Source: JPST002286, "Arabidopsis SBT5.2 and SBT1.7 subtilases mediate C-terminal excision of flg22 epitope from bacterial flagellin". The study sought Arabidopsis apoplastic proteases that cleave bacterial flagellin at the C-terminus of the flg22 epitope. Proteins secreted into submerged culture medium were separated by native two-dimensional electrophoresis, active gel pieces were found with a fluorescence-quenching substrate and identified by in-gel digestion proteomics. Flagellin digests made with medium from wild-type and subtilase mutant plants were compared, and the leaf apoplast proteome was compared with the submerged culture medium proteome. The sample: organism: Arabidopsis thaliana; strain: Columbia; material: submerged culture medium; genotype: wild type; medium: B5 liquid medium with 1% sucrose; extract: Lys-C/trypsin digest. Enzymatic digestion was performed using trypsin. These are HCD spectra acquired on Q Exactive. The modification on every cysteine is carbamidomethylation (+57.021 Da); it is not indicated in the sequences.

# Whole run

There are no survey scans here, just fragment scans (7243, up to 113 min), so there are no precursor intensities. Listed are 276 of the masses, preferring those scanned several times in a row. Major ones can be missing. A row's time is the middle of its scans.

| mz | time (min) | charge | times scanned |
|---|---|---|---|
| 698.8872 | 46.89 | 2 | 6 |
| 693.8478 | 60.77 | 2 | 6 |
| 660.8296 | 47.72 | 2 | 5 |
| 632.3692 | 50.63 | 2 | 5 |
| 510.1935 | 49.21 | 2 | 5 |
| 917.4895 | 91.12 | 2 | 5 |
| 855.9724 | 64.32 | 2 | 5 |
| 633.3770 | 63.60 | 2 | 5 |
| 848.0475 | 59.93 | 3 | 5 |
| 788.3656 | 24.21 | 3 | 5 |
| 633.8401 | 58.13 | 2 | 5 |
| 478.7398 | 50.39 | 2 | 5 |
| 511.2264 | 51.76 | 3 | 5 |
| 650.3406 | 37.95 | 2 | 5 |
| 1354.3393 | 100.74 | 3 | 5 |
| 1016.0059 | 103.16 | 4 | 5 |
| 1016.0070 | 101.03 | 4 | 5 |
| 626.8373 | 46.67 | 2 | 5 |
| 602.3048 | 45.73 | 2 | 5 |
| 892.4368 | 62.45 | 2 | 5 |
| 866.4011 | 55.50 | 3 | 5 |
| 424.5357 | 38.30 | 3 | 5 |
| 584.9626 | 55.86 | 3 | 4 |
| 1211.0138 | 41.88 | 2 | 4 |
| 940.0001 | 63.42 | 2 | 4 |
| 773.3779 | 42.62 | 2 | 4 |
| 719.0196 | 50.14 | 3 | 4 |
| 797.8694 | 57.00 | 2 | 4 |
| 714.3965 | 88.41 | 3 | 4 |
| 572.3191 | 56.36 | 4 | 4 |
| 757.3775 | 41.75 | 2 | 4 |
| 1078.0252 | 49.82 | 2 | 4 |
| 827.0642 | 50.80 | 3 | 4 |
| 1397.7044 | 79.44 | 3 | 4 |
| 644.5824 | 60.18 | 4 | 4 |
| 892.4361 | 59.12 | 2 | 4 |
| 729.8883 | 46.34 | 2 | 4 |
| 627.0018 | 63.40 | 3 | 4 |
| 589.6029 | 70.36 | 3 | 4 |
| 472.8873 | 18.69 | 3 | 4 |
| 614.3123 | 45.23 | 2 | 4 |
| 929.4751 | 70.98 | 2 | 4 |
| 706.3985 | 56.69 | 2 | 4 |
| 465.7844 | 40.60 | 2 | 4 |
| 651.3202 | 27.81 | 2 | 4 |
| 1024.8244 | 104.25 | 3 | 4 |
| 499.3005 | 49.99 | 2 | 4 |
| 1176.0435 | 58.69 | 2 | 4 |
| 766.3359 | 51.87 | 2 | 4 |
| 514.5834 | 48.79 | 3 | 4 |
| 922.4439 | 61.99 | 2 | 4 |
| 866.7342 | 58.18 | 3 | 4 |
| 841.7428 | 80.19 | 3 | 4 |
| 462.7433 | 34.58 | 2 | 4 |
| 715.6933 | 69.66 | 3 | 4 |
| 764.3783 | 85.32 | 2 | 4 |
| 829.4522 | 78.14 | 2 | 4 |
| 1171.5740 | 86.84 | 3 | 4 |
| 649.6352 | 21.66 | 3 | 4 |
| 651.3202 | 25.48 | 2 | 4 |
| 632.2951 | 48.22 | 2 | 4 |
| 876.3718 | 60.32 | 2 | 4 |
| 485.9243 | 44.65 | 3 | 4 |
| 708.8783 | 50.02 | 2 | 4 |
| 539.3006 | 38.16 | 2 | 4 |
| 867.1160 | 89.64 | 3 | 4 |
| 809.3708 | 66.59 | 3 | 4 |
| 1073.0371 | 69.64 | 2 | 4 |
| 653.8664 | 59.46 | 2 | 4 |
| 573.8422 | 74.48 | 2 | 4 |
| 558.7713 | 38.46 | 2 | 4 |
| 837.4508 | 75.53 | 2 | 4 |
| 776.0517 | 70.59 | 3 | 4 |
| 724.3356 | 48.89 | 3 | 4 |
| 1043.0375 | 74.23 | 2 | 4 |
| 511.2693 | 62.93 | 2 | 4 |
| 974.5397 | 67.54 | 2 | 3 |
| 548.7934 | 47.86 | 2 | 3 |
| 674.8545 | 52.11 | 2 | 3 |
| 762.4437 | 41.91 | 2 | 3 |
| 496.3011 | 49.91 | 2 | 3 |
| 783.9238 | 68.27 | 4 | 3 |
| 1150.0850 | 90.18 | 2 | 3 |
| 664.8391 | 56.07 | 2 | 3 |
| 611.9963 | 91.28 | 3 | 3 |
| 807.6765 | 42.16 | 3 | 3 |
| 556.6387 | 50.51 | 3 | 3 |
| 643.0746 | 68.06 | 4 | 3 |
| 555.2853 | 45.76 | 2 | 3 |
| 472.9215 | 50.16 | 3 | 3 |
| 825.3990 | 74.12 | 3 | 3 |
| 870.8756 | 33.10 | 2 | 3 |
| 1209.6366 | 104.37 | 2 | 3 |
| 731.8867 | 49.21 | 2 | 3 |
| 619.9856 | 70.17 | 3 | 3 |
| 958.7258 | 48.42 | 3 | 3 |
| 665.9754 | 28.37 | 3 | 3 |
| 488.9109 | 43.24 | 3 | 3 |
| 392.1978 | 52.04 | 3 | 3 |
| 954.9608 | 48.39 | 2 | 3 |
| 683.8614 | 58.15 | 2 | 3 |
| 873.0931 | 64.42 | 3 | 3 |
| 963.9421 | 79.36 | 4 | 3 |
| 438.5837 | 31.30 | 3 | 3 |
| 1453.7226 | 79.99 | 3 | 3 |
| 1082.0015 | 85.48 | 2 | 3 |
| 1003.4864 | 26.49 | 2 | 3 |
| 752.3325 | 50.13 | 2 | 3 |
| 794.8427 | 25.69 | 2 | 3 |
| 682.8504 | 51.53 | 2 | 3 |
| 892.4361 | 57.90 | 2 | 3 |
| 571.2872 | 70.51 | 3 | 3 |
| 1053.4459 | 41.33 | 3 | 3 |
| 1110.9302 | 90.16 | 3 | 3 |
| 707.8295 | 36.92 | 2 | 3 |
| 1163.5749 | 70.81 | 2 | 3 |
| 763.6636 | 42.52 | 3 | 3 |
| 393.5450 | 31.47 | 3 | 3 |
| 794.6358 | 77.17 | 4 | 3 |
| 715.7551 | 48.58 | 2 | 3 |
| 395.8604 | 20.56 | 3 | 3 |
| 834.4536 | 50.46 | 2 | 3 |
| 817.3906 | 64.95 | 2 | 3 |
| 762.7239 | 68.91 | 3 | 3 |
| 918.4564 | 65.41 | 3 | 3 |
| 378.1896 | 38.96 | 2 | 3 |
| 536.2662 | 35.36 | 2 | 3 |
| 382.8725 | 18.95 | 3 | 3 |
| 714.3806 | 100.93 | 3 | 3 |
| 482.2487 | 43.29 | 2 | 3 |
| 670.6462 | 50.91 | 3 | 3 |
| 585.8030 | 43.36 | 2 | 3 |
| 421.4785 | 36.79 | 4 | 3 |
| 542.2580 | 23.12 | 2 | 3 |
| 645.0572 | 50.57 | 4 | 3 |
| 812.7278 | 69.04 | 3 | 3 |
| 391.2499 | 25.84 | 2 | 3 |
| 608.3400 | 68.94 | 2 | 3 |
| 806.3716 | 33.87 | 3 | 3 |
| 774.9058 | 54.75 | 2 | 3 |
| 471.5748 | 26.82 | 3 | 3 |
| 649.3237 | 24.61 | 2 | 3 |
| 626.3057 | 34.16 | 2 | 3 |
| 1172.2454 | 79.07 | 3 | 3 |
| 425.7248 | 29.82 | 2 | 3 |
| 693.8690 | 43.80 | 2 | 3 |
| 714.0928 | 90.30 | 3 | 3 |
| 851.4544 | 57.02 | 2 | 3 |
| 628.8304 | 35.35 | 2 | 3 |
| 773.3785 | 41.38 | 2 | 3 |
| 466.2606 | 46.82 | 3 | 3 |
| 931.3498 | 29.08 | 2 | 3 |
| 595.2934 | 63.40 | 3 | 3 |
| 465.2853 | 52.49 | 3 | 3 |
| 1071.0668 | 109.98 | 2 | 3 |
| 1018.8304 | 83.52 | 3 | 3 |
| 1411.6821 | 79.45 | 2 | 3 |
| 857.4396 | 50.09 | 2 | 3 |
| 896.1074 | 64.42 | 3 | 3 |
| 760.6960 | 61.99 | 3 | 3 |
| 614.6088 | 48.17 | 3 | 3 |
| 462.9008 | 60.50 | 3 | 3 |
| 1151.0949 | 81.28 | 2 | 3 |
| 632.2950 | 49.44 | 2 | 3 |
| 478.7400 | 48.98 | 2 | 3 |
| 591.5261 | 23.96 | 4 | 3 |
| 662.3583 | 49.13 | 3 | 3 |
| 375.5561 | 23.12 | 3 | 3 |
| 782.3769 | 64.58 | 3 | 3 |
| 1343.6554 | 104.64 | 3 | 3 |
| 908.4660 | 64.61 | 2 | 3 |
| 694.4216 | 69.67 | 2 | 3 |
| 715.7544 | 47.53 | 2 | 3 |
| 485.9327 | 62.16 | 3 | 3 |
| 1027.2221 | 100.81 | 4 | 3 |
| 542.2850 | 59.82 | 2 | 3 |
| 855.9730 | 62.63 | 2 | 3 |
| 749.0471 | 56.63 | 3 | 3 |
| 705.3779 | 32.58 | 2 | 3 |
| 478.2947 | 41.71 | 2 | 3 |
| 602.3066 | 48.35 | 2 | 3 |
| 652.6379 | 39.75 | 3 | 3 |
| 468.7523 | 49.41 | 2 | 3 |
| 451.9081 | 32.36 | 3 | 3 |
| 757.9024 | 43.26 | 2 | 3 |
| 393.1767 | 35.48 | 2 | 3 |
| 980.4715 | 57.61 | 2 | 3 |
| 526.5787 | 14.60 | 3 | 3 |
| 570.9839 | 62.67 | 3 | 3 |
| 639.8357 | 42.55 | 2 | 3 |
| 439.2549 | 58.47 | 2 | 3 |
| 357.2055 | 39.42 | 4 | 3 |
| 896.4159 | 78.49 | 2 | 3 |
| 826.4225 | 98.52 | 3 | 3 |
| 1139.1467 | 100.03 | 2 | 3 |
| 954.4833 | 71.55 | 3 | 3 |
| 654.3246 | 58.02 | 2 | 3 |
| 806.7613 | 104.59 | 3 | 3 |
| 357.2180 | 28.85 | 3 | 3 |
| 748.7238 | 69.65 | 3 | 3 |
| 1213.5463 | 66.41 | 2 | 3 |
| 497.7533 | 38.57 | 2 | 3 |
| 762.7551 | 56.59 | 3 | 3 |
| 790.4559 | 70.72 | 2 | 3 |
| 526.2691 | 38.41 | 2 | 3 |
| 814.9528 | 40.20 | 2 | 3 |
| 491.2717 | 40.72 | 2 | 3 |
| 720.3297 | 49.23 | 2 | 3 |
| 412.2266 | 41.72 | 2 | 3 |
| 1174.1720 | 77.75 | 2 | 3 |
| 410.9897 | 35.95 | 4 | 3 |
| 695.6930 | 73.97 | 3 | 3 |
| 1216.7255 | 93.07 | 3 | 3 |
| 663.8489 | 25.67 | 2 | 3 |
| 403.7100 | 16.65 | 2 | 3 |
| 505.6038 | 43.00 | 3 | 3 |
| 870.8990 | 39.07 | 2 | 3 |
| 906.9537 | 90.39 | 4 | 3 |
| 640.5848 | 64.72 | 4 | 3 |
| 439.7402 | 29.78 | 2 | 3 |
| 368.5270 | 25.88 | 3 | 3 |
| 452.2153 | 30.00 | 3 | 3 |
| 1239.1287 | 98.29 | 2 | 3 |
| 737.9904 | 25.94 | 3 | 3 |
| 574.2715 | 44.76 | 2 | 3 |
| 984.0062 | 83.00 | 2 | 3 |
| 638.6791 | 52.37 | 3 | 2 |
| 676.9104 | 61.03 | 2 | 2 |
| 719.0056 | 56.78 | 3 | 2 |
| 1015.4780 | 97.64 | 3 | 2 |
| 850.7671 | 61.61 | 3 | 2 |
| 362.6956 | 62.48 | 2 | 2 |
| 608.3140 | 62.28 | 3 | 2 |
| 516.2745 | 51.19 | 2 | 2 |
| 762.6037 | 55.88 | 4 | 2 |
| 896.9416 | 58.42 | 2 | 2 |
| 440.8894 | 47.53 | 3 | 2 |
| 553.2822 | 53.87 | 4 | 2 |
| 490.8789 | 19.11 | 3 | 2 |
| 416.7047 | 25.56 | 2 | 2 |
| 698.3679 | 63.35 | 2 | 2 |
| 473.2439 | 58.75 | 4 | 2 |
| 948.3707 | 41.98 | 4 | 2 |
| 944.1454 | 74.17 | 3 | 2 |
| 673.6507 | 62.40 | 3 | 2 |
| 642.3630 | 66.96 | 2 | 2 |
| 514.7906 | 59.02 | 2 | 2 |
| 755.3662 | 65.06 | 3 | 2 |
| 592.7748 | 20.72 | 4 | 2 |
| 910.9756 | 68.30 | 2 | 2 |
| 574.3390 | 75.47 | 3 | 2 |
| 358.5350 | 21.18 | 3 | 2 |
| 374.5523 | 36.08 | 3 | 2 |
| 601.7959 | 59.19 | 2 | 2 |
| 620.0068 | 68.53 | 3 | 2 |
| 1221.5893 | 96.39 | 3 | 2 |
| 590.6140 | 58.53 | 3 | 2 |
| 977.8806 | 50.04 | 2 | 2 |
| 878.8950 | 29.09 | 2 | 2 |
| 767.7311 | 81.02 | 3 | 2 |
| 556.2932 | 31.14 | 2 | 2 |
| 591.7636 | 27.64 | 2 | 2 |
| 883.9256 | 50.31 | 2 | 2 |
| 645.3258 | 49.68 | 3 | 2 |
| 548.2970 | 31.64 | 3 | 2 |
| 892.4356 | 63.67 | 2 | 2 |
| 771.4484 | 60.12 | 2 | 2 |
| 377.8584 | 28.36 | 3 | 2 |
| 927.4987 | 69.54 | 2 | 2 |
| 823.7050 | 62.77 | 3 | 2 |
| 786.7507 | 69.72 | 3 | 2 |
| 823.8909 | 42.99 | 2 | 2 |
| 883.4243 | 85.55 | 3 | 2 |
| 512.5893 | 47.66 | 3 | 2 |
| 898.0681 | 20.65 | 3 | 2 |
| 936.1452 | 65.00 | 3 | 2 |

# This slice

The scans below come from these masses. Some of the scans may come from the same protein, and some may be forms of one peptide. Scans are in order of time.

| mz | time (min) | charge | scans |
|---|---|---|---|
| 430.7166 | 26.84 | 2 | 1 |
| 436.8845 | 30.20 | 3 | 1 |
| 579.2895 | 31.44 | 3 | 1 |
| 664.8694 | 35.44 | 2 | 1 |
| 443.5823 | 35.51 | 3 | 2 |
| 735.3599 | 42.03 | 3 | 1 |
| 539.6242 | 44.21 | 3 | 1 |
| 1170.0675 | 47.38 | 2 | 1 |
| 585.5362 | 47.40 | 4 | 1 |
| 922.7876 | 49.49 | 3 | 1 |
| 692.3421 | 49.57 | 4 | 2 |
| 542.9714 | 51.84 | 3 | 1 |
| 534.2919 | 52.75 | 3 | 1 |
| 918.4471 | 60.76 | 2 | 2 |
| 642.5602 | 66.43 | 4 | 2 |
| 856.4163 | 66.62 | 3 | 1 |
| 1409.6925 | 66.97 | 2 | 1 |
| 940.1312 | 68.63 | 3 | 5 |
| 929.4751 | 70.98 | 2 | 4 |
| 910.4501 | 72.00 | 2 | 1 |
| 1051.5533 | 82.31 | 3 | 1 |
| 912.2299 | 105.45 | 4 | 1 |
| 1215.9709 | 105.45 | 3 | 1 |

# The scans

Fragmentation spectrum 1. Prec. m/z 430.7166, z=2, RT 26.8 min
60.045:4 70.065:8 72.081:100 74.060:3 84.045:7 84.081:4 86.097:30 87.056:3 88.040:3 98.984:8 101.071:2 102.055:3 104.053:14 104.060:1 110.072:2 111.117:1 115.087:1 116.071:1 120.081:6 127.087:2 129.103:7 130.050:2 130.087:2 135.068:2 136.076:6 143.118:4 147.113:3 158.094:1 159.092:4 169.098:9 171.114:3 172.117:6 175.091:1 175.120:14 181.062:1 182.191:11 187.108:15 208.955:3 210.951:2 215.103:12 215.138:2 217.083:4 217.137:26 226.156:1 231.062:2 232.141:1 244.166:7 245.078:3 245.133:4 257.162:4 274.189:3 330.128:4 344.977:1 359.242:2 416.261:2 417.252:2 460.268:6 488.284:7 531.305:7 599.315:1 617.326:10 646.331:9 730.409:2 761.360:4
Peptide candidates:
1. VDDAWVR	0.99
Peak assignments:
imm V 72.081
imm D 88.040
y1-NH3 158.094
imm W 159.092
y1 175.120
a2 187.108
b2 215.103
int. DD 231.062
y2-NH3 257.162
y2 274.189
b3 330.128
y3 460.268
y4 531.305
y5 646.331
y6 761.360

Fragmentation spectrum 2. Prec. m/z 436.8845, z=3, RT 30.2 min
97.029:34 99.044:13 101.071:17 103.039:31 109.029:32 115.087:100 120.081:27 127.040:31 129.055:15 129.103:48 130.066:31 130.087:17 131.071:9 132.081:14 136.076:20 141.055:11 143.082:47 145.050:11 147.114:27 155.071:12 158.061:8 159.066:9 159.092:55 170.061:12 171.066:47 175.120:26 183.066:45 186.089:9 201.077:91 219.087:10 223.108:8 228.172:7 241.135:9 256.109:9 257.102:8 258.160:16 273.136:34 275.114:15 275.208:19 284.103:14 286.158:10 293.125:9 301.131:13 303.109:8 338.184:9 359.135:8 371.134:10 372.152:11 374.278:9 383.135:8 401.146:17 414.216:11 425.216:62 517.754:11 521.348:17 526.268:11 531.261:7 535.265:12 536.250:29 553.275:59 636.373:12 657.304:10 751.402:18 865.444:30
Peptide candidates:
1. WVQENVQSYR	0.98
Peak assignments:
imm Q 101.071
imm Y 136.076
imm W 159.092
y1 175.120
a2 258.160
b2 286.158
y2 338.184
int. QEN 372.152
b3 414.216
y3 425.216
y4-H2O 535.265
y4-NH3 536.250
y4 553.275
b5 657.304
Probable co-eluting peptide: AANWNDDFVKK (3+), giving b2 143.082, y1 147.114, y2 275.208, y3 374.278, y4 521.348, y5 636.373, y6 751.402, y7 865.444

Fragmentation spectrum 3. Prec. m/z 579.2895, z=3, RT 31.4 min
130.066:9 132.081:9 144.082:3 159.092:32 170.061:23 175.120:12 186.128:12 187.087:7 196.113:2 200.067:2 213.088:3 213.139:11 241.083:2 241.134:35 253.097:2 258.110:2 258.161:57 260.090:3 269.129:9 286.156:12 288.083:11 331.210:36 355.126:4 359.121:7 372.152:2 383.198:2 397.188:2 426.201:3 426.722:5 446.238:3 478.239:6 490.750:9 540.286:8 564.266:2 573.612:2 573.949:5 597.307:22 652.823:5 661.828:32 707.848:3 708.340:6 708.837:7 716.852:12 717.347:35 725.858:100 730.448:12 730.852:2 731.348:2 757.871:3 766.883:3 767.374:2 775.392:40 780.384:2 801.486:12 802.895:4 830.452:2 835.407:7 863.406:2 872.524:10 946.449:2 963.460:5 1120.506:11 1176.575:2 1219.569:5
Peptide candidates:
1. WVQENVQSYRDGVR	0.99
Peak assignments:
imm W 159.092
y1 175.120
int. QE 258.110
a2 258.161
b2 286.156
y3 331.210
int. QEN 372.152
b3-NH3 397.188
y7 2+ 426.722
y4 446.238
y8 2+ 490.750
y9 2+ 540.286
parent-NH3 3+ 573.612
y10 2+ 597.307
y11-H2O 2+ 652.823
y11 2+ 661.828
y12-H2O 2+ 716.852
y12-NH3 2+ 717.347
y12 2+ 725.858
y13-NH3 2+ 766.883
y13 2+ 775.392
y7-NH3 835.407
y8-NH3 963.460
y10-NH3 1176.575

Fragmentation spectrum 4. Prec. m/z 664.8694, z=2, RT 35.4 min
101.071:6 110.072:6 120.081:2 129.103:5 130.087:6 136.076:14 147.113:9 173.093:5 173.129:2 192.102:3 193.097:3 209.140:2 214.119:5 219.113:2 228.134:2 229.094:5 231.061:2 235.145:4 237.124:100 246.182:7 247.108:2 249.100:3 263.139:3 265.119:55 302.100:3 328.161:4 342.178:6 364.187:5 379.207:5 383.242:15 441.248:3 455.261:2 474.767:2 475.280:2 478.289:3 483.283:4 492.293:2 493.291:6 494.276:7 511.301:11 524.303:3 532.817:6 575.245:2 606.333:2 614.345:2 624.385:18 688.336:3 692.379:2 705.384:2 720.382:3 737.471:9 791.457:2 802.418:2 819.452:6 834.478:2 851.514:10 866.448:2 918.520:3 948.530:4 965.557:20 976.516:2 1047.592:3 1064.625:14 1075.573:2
Peptide candidates:
1. TYVNNLIQHVK	0.99
Peak assignments:
imm Q 101.071
imm H 110.072
y1-H2O 129.103
y1-NH3 130.087
imm Y 136.076
y1 147.113
int. VN 214.119
int. NL 228.134
int. NN 229.094
int. YV-CO 235.145
a2 237.124
y2 246.182
b2-H2O 247.108
int. YV 263.139
b2 265.119
int. VNN 328.161
int. NNL 342.178
b3 364.187
int. IQH 379.207
y3 383.242
int. VNNL 441.248
int. NNLI 455.261
y8-NH3 2+ 474.767
y8 2+ 483.283
int. LIQH 492.293
y4-H2O 493.291
y4-NH3 494.276
y4 511.301
y9-NH3 2+ 524.303
y9 2+ 532.817
b5-NH3 575.245
y10 2+ 614.345
y5 624.385
b6-NH3 688.336
y6 737.471
y7 851.514
y8-NH3 948.530
y8 965.557
y9-NH3 1047.592
y9 1064.625

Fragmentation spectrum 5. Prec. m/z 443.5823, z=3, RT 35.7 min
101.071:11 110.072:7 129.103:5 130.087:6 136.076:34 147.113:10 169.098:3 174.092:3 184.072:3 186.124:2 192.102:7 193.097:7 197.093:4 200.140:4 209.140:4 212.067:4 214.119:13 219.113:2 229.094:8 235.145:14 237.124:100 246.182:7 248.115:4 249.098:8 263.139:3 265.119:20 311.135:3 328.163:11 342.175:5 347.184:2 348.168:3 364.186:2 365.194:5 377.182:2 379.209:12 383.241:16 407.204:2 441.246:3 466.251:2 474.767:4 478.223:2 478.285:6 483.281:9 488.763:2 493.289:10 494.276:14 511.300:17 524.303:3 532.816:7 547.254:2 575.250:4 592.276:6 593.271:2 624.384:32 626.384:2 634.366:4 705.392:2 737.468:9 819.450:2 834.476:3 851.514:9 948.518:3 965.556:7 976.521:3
Same neutral mass as scan 4, in a different charge state and at about the same time. Recurring here: that scan's y3, y4, y5, y6, y7, y8, y8 2+ and y9 2+.
Peptide candidates:
1. TYVNNLIQHVK	0.99
Peak assignments:
imm Q 101.071
imm H 110.072
y1-H2O 129.103
y1-NH3 130.087
imm Y 136.076
y1 147.113
int. VN-CO 186.124
int. VN 214.119
int. NN 229.094
int. YV-CO 235.145
a2 237.124
y2 246.182
int. YV 263.139
b2 265.119
int. VNN 328.163
int. NNL 342.175
b3 364.186
int. QHV 365.194
int. YVN 377.182
int. IQH 379.209
y3 383.241
int. VNNL 441.246
y8-NH3 2+ 474.767
y8 2+ 483.281
y4-H2O 493.289
y4-NH3 494.276
y4 511.300
y9-NH3 2+ 524.303
y9 2+ 532.816
b5-NH3 575.250
b5 592.276
y5 624.384
y6 737.468
y7 851.514
y8 965.556

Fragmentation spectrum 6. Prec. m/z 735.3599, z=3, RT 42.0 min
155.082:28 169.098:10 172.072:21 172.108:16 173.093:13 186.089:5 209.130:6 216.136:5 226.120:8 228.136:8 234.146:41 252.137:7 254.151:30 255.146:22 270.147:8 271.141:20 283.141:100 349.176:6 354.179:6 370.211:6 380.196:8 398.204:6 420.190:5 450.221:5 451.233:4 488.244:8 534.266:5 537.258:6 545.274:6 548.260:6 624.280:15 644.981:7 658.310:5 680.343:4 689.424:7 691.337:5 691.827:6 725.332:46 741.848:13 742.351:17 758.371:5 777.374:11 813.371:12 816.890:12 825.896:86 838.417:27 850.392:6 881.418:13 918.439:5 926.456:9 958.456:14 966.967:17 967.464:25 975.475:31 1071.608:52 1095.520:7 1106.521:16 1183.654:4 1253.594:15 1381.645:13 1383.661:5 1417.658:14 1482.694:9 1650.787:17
Peptide candidates:
1. ATVPGQPATGAFMHITSSTDSK	0.99
Peak assignments:
b2-H2O 155.082
int. PA 169.098
b2 173.093
int. GQ 186.089
y2-H2O 216.136
int. QP 226.120
y2 234.146
int. PAT-H2O 252.137
b3-H2O 254.151
int. PAT 270.147
int. PGQ 283.141
y3 349.176
int. GQPA 354.179
int. PGQP 380.196
int. QPAT 398.204
y4 450.221
int. PGQPA 451.233
y9 2+ 488.244
y5 537.258
int. PATGAF 545.274
y6 624.280
y19 3+ 644.981
y13 2+ 691.337
y7 725.332
y14 2+ 741.848
y14 2+ isotope 742.351
y15 2+ 777.374
y16-H2O 2+ 816.890
y16 2+ 825.896
y8 838.417
y17-NH3 2+ 881.418
y18 2+ 918.439
y9-NH3 958.456
y19 2+ 966.967
y19 2+ isotope 967.464
y9 975.475
y10 1106.521
y11 1253.594
y13 1381.645
y14 1482.694
y16 1650.787

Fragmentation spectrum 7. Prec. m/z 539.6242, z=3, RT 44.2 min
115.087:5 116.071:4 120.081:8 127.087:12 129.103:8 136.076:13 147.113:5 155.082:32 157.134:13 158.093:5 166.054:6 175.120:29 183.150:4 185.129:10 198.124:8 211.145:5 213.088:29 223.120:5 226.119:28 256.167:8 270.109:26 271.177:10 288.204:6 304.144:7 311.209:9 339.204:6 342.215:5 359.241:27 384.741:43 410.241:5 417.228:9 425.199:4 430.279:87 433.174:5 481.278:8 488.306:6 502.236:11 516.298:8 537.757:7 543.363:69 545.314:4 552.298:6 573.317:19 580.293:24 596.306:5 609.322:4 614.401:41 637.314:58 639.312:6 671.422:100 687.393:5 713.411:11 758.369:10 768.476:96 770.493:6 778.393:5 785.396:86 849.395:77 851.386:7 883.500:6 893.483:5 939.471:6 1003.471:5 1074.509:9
Peptide candidates:
1. M[Oxidation]RLYGPDPGALAALR	0.99
Peak assignments:
int. GP-CO 127.087
imm Y 136.076
int. GP 155.082
int. AL-CO 157.134
y1-NH3 158.093
y1 175.120
int. AL 185.129
int. PD 213.088
int. PGA 226.119
int. ALA 256.167
int. GPD 270.109
y2-NH3 271.177
y2 288.204
b2 304.144
int. PGAL 339.204
y3-NH3 342.215
y3 359.241
y8 2+ 384.741
int. PGALA 410.241
b3 417.228
b7 2+ 425.199
y4 430.279
int. YGPD 433.174
int. PGALAA 481.278
b9 2+ 502.236
b4-CH4SO 516.298
b10 2+ 537.757
y5 543.363
a4 552.298
b5-CH4SO 573.317
b4 580.293
a5 609.322
y6 614.401
b5 637.314
y7 671.422
y8 768.476
b7-CH4SO 785.396
b7 849.395
y9 883.500
b9-CH4SO 939.471
b9 1003.471
b10 1074.509

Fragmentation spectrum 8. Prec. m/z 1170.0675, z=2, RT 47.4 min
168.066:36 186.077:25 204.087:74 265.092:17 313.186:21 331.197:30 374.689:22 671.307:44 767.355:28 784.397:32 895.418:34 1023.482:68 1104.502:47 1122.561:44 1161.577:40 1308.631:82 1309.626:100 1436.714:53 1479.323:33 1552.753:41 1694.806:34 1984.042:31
Peptide candidates:
1. LASSQTEADKWVQENVQSYR	0.90
Peak assignments:
y7 895.418
y8 1023.482
y19-H2O 2+ 1104.502
y9 1122.561
y10 1308.631
y10 isotope 1309.626
y11 1436.714

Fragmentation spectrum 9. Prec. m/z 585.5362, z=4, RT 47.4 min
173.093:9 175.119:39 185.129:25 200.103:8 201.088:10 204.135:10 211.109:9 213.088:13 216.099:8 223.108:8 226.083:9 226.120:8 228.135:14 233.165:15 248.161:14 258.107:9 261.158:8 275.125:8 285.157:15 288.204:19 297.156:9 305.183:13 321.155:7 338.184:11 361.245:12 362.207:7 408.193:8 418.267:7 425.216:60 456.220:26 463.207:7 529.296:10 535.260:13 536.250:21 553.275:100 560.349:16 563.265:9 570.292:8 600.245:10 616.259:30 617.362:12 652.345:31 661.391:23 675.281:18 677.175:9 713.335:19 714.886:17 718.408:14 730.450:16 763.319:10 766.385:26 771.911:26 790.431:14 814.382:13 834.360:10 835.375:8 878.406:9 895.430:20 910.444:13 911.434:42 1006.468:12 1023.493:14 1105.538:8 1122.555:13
Same neutral mass as scan 8, at another charge and at about the same time. Shared peaks include scan 8's y7, y8 and y9.
Peptide candidates:
1. LASSQTEADKWVQENVQSYR	0.99
Peak assignments:
int. EA-CO 173.093
y1 175.119
b2 185.129
int. EA 201.088
int. SQ 216.099
int. VQ 228.135
int. QE 258.107
y2-NH3 321.155
y2 338.184
y3-NH3 408.193
y3 425.216
y4-H2O 535.260
y4-NH3 536.250
y4 553.275
b6-H2O 570.292
y5 652.345
y6 766.385
y7-NH3 878.406
y7 895.430
y8-NH3 1006.468
y8 1023.493
y9-NH3 1105.538
y9 1122.555

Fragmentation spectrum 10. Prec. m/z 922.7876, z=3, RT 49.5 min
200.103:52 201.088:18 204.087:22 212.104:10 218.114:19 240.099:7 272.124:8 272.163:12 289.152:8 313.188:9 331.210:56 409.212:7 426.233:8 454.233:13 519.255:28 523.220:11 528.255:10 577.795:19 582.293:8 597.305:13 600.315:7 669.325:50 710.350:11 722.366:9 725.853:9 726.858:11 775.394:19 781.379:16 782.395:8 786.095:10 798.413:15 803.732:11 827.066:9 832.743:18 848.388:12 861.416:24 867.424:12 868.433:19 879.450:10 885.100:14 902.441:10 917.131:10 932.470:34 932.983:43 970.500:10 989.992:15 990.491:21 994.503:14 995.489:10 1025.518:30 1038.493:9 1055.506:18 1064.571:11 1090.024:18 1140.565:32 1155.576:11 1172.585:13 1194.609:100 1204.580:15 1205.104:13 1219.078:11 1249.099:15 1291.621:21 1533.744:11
Relative to scan 3, this peptide measures about 1030.49 Da heavier. Shared peaks include scan 3's y3, y10 2+, y12 2+ and y13 2+.
Peptide candidates:
1. LASSQTEADKWVQENVQSYRDGVR	0.99
Peak assignments:
int. DGV 272.124
b3 272.163
y3 331.210
y10 2+ 597.305
y12 2+ 725.853
y13 2+ 775.394
y22 3+ 861.416
y14 2+ 868.433
y23 3+ 885.100
y15 2+ 932.470
y16 2+ 989.992
y16 2+ isotope 990.491
y17 2+ 1025.518
y18 2+ 1090.024
y19 2+ 1140.565
y20 2+ 1204.580
y22 2+ 1291.621

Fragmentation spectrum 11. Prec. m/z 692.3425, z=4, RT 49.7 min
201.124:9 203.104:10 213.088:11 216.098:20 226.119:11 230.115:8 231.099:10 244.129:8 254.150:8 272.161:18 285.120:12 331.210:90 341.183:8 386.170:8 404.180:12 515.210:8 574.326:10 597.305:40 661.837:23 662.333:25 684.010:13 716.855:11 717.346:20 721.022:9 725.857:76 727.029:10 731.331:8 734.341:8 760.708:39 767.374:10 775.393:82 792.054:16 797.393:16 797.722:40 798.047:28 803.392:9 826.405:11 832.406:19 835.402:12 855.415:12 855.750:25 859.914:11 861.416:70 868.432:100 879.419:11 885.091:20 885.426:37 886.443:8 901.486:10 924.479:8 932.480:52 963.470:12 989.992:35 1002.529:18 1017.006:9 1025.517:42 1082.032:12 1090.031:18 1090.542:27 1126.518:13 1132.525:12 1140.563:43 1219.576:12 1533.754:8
The same neutral mass as scan 10, in a different charge state and at about the same time. Recurring here: scan 10's y14 2+, y15 2+, y16 2+, y17 2+, y18 2+, y19 2+, y22 3+ and y23 3+.
Peptide candidates:
1. LASSQTEADKWVQENVQSYRDGVR	0.99
Peak assignments:
int. TE-CO 203.104
int. TE-H2O 213.088
int. SQ 216.098
int. QT 230.115
int. TE 231.099
int. DK 244.129
b3-H2O 254.150
b3 272.161
y3 331.210
b4-H2O 341.183
int. SSQT 404.180
y10 2+ 597.305
y11 2+ 661.837
y11 2+ isotope 662.333
y17 3+ 684.010
y12-H2O 2+ 716.855
b7 717.346
y12 2+ 725.857
y18 3+ 727.029
y19 3+ 760.708
y13 2+ 775.393
y20 3+ 803.392
y21 3+ 832.406
y7-NH3 835.402
y14-NH3 2+ 859.914
y22 3+ 861.416
y14 2+ 868.432
y23 3+ 885.091
b16-NH3 2+ 885.426
y15 2+ 932.480
y8-NH3 963.470
y16 2+ 989.992
y17-NH3 2+ 1017.006
y17 2+ 1025.517
y18 2+ 1090.031
y18 2+ isotope 1090.542
y19 2+ 1140.563

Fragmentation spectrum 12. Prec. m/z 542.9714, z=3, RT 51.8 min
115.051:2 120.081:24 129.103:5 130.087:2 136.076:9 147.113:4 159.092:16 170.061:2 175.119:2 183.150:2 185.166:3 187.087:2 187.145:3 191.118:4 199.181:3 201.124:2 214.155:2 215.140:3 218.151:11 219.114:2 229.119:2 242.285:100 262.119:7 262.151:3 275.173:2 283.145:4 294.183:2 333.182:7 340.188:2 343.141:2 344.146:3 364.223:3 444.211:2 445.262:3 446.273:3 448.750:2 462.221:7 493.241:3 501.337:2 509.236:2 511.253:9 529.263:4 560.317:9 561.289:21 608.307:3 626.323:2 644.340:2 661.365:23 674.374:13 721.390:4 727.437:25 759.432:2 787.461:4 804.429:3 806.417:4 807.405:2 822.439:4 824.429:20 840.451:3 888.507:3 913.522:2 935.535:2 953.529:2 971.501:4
Peptide candidates:
1. EGDKVPLTLIVEDAK	0.99
Peak assignments:
y1-H2O 129.103
y1-NH3 130.087
y1 147.113
y2-NH3 201.124
y2 218.151
int. VED 344.146
y4-H2O 444.211
y4 462.221
b5-H2O 511.253
b5 529.263
y5 561.289
b6-H2O 608.307
y6 674.374
b7-H2O 721.390
y7 787.461
b8-H2O 822.439
b8 840.451
y8 888.507
b9 953.529

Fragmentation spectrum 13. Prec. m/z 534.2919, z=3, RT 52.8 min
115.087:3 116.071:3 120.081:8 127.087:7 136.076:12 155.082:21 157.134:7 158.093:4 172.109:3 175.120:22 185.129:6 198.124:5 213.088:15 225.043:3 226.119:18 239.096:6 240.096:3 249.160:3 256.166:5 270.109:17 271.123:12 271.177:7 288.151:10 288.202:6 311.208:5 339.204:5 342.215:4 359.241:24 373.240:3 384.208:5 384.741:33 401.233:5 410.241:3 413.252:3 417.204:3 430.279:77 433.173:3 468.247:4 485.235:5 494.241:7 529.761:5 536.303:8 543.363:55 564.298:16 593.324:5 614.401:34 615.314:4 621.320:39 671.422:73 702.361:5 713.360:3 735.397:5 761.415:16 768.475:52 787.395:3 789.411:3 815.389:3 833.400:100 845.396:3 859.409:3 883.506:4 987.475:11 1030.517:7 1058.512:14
Relative to scan 7, the neutral mass is about 16.00 Da lighter. The peaks in common include that scan's y3, y4, y5, y6, y7, y8, y8 2+ and y9. Moved by the same mass: that scan's b2 to 288.151, b3 to 401.233, b4 to 564.298, b5 to 621.320, b7 to 833.400.
Peptide candidates:
1. MRLYGPDPGALAALR	0.99
Peak assignments:
int. GP-CO 127.087
imm Y 136.076
int. GP 155.082
int. AL-CO 157.134
y1-NH3 158.093
y1 175.120
int. AL 185.129
int. PD 213.088
int. PGA 226.119
int. ALA 256.166
int. GPD 270.109
b2-NH3 271.123
y2-NH3 271.177
b2 288.151
y2 288.202
int. PGAL 339.204
y3-NH3 342.215
y3 359.241
a3 373.240
b3-NH3 384.208
y8 2+ 384.741
b3 401.233
int. PGALA 410.241
y4-NH3 413.252
b7 2+ 417.204
y4 430.279
int. YGPD 433.173
b9-H2O 2+ 485.235
b9 2+ 494.241
b10 2+ 529.761
a4 536.303
y5 543.363
b4 564.298
a5 593.324
y6 614.401
b5 621.320
y7 671.422
y8 768.475
b7-H2O 815.389
b7 833.400
y9 883.506
b9 987.475
a10 1030.517
b10 1058.512

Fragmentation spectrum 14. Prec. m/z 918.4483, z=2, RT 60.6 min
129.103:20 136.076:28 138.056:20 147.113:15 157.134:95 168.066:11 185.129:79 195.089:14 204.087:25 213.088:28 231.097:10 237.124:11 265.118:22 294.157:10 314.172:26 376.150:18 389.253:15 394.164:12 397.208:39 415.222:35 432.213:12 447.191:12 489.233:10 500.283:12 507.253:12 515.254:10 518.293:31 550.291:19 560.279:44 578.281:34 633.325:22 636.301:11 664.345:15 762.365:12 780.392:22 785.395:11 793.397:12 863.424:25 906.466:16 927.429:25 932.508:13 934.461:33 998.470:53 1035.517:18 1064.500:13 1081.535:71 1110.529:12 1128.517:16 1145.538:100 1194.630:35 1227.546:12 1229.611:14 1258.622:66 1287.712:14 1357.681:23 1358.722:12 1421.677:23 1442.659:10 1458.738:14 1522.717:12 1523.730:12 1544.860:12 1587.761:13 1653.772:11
Peptide candidates:
1. AIETYIFAM[Oxidation]FDENKK	0.99
Peak assignments:
y1-H2O 129.103
imm Y 136.076
y1 147.113
a2 157.134
b2 185.129
int. ET-H2O 213.088
int. ET 231.097
int. TY-CO 237.124
int. TY 265.118
b3 314.172
int. ETY-H2O 376.150
y3 389.253
int. ETY 394.164
b4-H2O 397.208
b4 415.222
y4-H2O 500.283
y4 518.293
a5 550.291
b5-H2O 560.279
b5 578.281
y5 633.325
y6 780.392
y7 927.429
y8-CH4SO 934.461
y8 998.470
y9-CH4SO 1081.535
y9-NH3 1128.517
y9 1145.538
y10 1258.622
y11-CH4SO 1357.681
y11 1421.677
y12-CH4SO 1458.738
y12 1522.717
y12 isotope 1523.730

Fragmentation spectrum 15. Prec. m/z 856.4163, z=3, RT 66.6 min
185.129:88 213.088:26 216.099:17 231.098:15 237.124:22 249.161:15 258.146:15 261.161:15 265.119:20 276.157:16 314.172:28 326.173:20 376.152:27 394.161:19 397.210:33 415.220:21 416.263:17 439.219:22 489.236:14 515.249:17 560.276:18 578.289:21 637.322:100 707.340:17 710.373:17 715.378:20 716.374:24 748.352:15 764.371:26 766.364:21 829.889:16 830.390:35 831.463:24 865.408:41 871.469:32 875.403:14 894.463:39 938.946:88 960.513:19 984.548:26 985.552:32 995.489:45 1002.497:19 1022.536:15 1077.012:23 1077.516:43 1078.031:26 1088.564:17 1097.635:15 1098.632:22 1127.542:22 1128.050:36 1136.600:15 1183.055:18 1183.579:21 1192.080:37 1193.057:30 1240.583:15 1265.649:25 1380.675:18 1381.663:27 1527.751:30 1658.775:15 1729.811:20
Compared with scan 14, the neutral mass is about 731.35 Da heavier. Shared peaks include that scan's b2, b3, b4 and b5. Shifted by that mass: that scan's y7 to 1658.775 (y13 here), y8 to 1729.811 (y14 here).
Peptide candidates:
1. AIETYIFAMFDENKKEPTYEK	0.99
Peak assignments:
b2 185.129
int. ET-H2O 213.088
int. ET 231.098
int. TY-CO 237.124
y2-H2O 258.146
int. IF 261.161
int. TY 265.119
y2 276.157
b3 314.172
int. ETY-H2O 376.152
int. ETY 394.161
b4-H2O 397.210
b4 415.220
y3 439.219
b5-H2O 560.276
b5 578.289
y5 637.322
y6-H2O 748.352
y12 2+ 764.371
y6 766.364
y13 2+ 829.889
y14 2+ 865.408
y7 894.463
y15 2+ 938.946
y16 2+ 995.489
y8 1022.536
y17 2+ 1077.012
y17 2+ isotope 1077.516
y18 2+ 1127.542
y18 2+ isotope 1128.050
y9 1136.600
y19-H2O 2+ 1183.055
y19 2+ 1192.080
y10 1265.649
y11 1380.675
y12 1527.751
y13 1658.775
y14 1729.811

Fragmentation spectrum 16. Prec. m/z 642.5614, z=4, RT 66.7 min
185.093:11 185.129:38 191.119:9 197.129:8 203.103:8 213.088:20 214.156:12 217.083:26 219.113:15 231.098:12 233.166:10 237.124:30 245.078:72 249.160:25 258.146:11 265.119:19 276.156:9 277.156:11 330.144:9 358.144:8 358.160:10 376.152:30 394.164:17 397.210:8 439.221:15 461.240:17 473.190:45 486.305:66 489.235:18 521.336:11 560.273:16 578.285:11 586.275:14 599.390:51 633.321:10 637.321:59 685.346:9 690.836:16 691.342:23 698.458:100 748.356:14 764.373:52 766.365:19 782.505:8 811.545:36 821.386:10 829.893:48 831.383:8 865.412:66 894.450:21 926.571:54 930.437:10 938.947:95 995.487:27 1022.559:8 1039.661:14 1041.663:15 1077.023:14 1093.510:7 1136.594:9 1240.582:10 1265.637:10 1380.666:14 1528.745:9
Same neutral mass as scan 15, in a different charge state and at about the same time. Recurring here: scan 15's y10, y11, y12 2+, y13 2+, y14 2+, y15 2+, y16 2+ and y17 2+.
Peptide candidates:
1. AIETYIFAMFDENKKEPTYEK	0.90
Peak assignments:
b2 185.129
int. FA-CO 191.119
int. ET-CO 203.103
int. ET-H2O 213.088
int. FA 219.113
int. ET 231.098
int. TY-CO 237.124
int. YI-CO 249.160
y2-H2O 258.146
int. TY 265.119
y2 276.156
int. YI 277.156
int. ETY-H2O 376.152
int. ETY 394.164
b4-H2O 397.210
y3 439.221
b5-H2O 560.273
b5 578.285
y10 2+ 633.321
y5 637.321
y11 2+ 690.836
y11 2+ isotope 691.342
y6-H2O 748.356
y12 2+ 764.373
y6 766.365
y13-NH3 2+ 821.386
y13 2+ 829.893
y14 2+ 865.412
y7 894.450
y15-NH3 2+ 930.437
y15 2+ 938.947
y16 2+ 995.487
y8 1022.559
y17 2+ 1077.023
y9 1136.594
y10 1265.637
y11 1380.666
Probable co-eluting peptide: DELDIVIPTIR (2+), giving b2 245.078, b3 358.160, b4 473.190, y4 486.305, b5 586.275, y5 599.390, b6 685.346, y6 698.458, y7 811.545, y8 926.571, y9 1039.661

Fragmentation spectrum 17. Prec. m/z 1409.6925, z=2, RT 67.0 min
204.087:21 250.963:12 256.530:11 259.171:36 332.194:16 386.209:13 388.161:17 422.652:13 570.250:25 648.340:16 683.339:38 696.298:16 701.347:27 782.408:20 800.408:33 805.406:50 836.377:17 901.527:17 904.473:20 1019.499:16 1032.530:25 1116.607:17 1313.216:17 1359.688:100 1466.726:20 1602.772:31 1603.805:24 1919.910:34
Peptide candidates:
1. SGGGSLEIVVSETGWPTEGAVGTSVENAK	0.90
Peak assignments:
y3 332.194
b7-H2O 570.250
b8-H2O 683.339
b8 701.347
b9-H2O 782.408
b9 800.408
y8 805.406
y9 904.473
y11 1032.530
y14 1359.688
y16 1602.772
y19 1919.910

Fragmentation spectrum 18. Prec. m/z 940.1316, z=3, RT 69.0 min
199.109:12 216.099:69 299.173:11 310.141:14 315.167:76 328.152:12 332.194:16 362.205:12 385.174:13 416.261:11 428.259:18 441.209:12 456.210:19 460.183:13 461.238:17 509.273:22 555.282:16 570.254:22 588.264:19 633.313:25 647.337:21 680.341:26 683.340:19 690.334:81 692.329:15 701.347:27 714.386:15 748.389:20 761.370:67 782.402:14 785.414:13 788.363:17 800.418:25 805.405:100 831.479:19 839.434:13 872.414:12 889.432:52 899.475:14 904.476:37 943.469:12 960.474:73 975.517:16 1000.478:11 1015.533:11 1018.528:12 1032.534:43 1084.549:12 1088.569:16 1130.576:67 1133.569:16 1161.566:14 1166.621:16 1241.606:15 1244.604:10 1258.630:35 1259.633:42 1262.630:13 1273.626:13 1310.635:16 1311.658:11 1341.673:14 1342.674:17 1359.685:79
The same neutral mass as scan 17, at another charge, but 2 min later. The peaks in common include that scan's b8, b9, y3, y8, y9, y11 and y14.
Peptide candidates:
1. SGGGSLEIVVSETGWPTEGAVGTSVENAK	0.99
Peak assignments:
int. PT 199.109
int. PTE-H2O 310.141
y3-NH3 315.167
int. PTE 328.152
y3 332.194
int. PTEG 385.174
b6-H2O 441.209
int. PTEGA 456.210
y4 461.238
int. PTEGAV 555.282
b7-H2O 570.254
b7 588.264
y6 647.337
y14 2+ 680.341
b8-H2O 683.340
b8 701.347
y7 748.389
b9-H2O 782.402
b9 800.418
y8 805.405
b10 899.475
y9 904.476
y10 975.517
y11 1032.534
y12 1161.566
y13-H2O 1244.604
y13 1262.630
b14 1273.626
y14-H2O 1341.673
y14-H2O isotope 1342.674
y14 1359.685

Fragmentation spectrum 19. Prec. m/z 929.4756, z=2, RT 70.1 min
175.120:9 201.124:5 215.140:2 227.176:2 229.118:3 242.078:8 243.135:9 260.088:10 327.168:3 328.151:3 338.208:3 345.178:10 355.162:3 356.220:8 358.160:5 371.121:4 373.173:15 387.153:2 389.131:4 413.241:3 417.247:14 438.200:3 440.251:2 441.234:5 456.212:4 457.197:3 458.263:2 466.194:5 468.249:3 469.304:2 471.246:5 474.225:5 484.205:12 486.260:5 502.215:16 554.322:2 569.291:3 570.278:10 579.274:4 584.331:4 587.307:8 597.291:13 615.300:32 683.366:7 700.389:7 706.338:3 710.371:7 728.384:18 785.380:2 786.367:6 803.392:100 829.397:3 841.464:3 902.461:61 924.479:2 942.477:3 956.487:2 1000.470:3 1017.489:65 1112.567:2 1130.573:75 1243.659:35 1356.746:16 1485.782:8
Peptide candidates:
1. GSDIELILDVPSSDLER	0.99
Peak assignments:
y1 175.120
int. DI-CO 201.124
int. IE-CO 215.140
int. LI 227.176
int. DI 229.118
b3-H2O 242.078
int. IE 243.135
b3 260.088
int. IEL-H2O 338.208
a4 345.178
b4-H2O 355.162
int. IEL 356.220
int. DIE 358.160
b4 373.173
int. PSSD 387.153
y3 417.247
int. IELI 469.304
int. DIEL 471.246
b5-H2O 484.205
b5 502.215
a6 587.307
b6-H2O 597.291
b6 615.300
a7 700.389
y6 706.338
b7-H2O 710.371
b7 728.384
y7-H2O 785.380
y7-NH3 786.367
y7 803.392
b8 841.464
y8 902.461
y9-NH3 1000.470
y9 1017.489
y10-H2O 1112.567
y10 1130.573
y11 1243.659
y12 1356.746
y13 1485.782

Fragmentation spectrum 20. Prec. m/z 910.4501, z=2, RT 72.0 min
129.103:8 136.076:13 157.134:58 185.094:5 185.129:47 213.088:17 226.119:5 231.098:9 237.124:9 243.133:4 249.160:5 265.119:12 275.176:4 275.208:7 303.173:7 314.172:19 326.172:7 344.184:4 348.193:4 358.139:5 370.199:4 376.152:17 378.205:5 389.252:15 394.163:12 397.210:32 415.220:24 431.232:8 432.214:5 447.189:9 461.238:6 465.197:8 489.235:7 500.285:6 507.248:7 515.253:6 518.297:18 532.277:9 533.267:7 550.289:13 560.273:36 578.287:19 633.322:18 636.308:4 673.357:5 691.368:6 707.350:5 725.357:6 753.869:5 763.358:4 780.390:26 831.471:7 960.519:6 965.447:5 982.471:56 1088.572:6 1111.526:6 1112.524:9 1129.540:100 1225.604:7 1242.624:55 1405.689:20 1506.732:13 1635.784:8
Compared with scan 14, the neutral mass is about 16.00 Da lighter. The peaks in common include scan 14's b2, b3, b4, b5, y3, y4, y5 and y6. Shifted by that mass: scan 14's y8 to 982.471, y9 to 1129.540, y10 to 1242.624, y11 to 1405.689, y12 to 1506.732.
Peptide candidates:
1. AIETYIFAMFDENKK	0.99
Peak assignments:
y1-H2O 129.103
imm Y 136.076
a2 157.134
b2 185.129
int. ET-H2O 213.088
int. ET 231.098
int. TY-CO 237.124
int. IE 243.133
int. TY 265.119
y2 275.208
b3 314.172
int. IET-H2O 326.172
int. IET 344.184
int. ETY-H2O 376.152
int. TYI 378.205
y3 389.252
int. ETY 394.163
b4-H2O 397.210
b4 415.220
y4-H2O 500.285
int. IETY 507.248
y4 518.297
a5 550.289
b5-H2O 560.273
b5 578.287
y5 633.322
b6-H2O 673.357
b6 691.368
y12 2+ 753.869
y6-NH3 763.358
y6 780.390
y8-NH3 965.447
y8 982.471
y9-H2O 1111.526
y9 1129.540
y10-NH3 1225.604
y10 1242.624
y11 1405.689
y12 1506.732
y13 1635.784

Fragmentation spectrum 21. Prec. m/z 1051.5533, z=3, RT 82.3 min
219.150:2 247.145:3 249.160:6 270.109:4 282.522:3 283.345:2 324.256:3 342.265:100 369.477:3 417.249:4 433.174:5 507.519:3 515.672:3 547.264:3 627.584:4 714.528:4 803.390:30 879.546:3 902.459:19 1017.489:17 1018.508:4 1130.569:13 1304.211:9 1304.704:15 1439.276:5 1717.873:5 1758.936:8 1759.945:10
Against scan 19, the neutral mass is about 1294.70 Da heavier. Recurring here: scan 19's y3, y7, y8, y9 and y10.
Peptide candidates:
1. LYGPDPGALAALRGSDIELILDVPSSDLER	0.60
Peak assignments:
a2 249.160
int. GPD 270.109
y3 417.249
int. YGPD 433.174
y7 803.390
y8 902.459
y9 1017.489
y10 1130.569
y25 2+ 1304.211
y25 2+ isotope 1304.704

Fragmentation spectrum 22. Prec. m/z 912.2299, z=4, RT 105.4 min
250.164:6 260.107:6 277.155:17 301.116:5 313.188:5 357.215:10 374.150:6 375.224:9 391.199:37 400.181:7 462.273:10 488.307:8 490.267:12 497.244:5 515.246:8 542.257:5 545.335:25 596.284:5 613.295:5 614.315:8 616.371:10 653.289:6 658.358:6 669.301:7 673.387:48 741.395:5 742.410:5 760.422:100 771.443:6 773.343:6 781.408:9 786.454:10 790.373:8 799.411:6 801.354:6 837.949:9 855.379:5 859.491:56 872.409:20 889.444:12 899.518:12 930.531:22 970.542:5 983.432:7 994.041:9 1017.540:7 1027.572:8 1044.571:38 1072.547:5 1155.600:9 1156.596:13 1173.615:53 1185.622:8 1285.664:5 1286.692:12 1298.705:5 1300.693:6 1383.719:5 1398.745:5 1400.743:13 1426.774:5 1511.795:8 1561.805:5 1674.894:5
Peptide candidates:
1. YINVGNEVKPSVGGFLLQAMQNIENAVSGAGLEVK	0.99
Peak assignments:
int. MQ 260.107
b2 277.155
int. GNE 301.116
int. KPS 313.188
y3-H2O 357.215
int. MQN 374.150
y3 375.224
b3 391.199
int. VGNE 400.181
a4 462.273
y4 488.307
b4 490.267
y5 545.335
y6 616.371
y7 673.387
y8-H2O 742.410
y8 760.422
b7-NH3 773.343
b15 2+ 781.408
b7 790.373
b16 2+ 837.949
y9 859.491
b8 889.444
y10 930.531
b19 2+ 994.041
b9 1017.540
y11 1044.571
y12-H2O 1155.600
y12-NH3 1156.596
y12 1173.615
y13 1286.692
b12 1300.693
y14-NH3 1383.719
y14 1400.743
b15 1561.805
b16 1674.894

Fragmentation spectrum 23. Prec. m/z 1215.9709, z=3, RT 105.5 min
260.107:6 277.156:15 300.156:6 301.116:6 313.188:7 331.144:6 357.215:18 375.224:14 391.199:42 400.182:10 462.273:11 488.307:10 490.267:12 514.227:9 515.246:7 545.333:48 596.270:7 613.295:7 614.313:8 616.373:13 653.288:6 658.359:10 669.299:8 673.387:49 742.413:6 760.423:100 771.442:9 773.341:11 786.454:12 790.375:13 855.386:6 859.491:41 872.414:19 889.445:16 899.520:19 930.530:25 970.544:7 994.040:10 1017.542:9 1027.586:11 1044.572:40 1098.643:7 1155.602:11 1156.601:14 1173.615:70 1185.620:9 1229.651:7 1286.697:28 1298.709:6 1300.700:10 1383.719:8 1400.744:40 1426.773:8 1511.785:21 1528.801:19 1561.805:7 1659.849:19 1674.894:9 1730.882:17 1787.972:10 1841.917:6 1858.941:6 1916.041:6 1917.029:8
Same neutral mass as scan 22, in a different charge state and at about the same time. The peaks in common include scan 22's y7, y8, y9, y10, y11, y12, y13 and y14.
Peptide candidates:
1. YINVGNEVKPSVGGFLLQAMQNIENAVSGAGLEVK	0.99
Peak assignments:
int. MQ 260.107
b2 277.156
int. GLE 300.156
int. GNE 301.116
int. KPS 313.188
int. QAM 331.144
y3-H2O 357.215
y3 375.224
b3 391.199
int. VGNE 400.182
a4 462.273
y4 488.307
b4 490.267
y5 545.333
y6 616.373
y7 673.387
y8-H2O 742.413
y8 760.423
b7-NH3 773.341
b7 790.375
y9 859.491
b8-NH3 872.414
b8 889.445
y10 930.530
b19 2+ 994.040
b9 1017.542
y11 1044.572
y12-H2O 1155.602
y12-H2O isotope 1156.601
y12 1173.615
y13 1286.697
b12 1300.700
y14-NH3 1383.719
y14 1400.744
y15-NH3 1511.785
y15 1528.801
b15 1561.805
y16 1659.849
b16 1674.894
y17 1730.882
b17 1787.972
y18-NH3 1841.917
y18 1858.941
b18 1916.041
b18 isotope 1917.029

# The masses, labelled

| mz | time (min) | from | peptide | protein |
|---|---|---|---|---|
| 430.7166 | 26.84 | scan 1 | VDDAWVR | Copper chaperone PCu(A)C (Q882L7) |
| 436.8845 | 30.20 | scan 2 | WVQENVQSYR | BG2 |
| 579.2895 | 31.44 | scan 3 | WVQENVQSYRDGVR | BG2 |
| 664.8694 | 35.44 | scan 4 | TYVNNLIQHVK | BG2 |
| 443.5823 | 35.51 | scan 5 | TYVNNLIQHVK | BG2 |
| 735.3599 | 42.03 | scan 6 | ATVPGQPATGAFMHITSSTDSK | Copper chaperone PCu(A)C (Q882L7) |
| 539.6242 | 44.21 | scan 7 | M[Oxidation]RLYGPDPGALAALR | BG2 |
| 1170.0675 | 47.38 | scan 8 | LASSQTEADKWVQENVQSYR | BG2 |
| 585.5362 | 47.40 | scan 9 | LASSQTEADKWVQENVQSYR | BG2 |
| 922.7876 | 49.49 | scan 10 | LASSQTEADKWVQENVQSYRDGVR | BG2 |
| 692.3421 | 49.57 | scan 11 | LASSQTEADKWVQENVQSYRDGVR | BG2 |
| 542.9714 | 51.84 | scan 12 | EGDKVPLTLIVEDAK | Copper chaperone PCu(A)C (Q882L7) |
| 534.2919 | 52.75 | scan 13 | MRLYGPDPGALAALR | BG2 |
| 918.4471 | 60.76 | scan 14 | AIETYIFAM[Oxidation]FDENKK | BG2 |
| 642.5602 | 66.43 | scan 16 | AIETYIFAMFDENKKEPTYEK | BG2 |
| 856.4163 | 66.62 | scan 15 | AIETYIFAMFDENKKEPTYEK | BG2 |
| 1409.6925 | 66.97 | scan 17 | SGGGSLEIVVSETGWPTEGAVGTSVENAK | BG2 |
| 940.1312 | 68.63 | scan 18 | SGGGSLEIVVSETGWPTEGAVGTSVENAK | BG2 |
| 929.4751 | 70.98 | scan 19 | GSDIELILDVPSSDLER | BG2 |
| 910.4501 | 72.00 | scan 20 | AIETYIFAMFDENKK | BG2 |
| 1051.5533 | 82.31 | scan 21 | LYGPDPGALAALRGSDIELILDVPSSDLER (uncertain) | BG2, if the peptide is right |
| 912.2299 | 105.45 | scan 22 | YINVGNEVKPSVGGFLLQAMQNIENAVSGAGLEVK | BG2 |
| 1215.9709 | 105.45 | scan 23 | YINVGNEVKPSVGGFLLQAMQNIENAVSGAGLEVK | BG2 |

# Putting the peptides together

- Scans 1, 6 and 12: 3 peptides of Copper chaperone PCu(A)C (PSPTO_2609, Q882L7, Pseudomonas syringae). These scans cover residues 31-59 and 119-133 of its 162 residues.
- Scans 2, 3, 4, 5, 7, 8, 9, 10, 11, 13, 14, 15, 16, 17, 18, 19, 20, 22 and 23: 11 peptides of Glucan endo-1,3-beta-glucosidase, acidic isoform (BG2, P33157, Arabidopsis thaliana). These scans cover residues 61-116, 119-153, 252-291 and 301-321 of its 339 residues. Scan 21 may belong here too.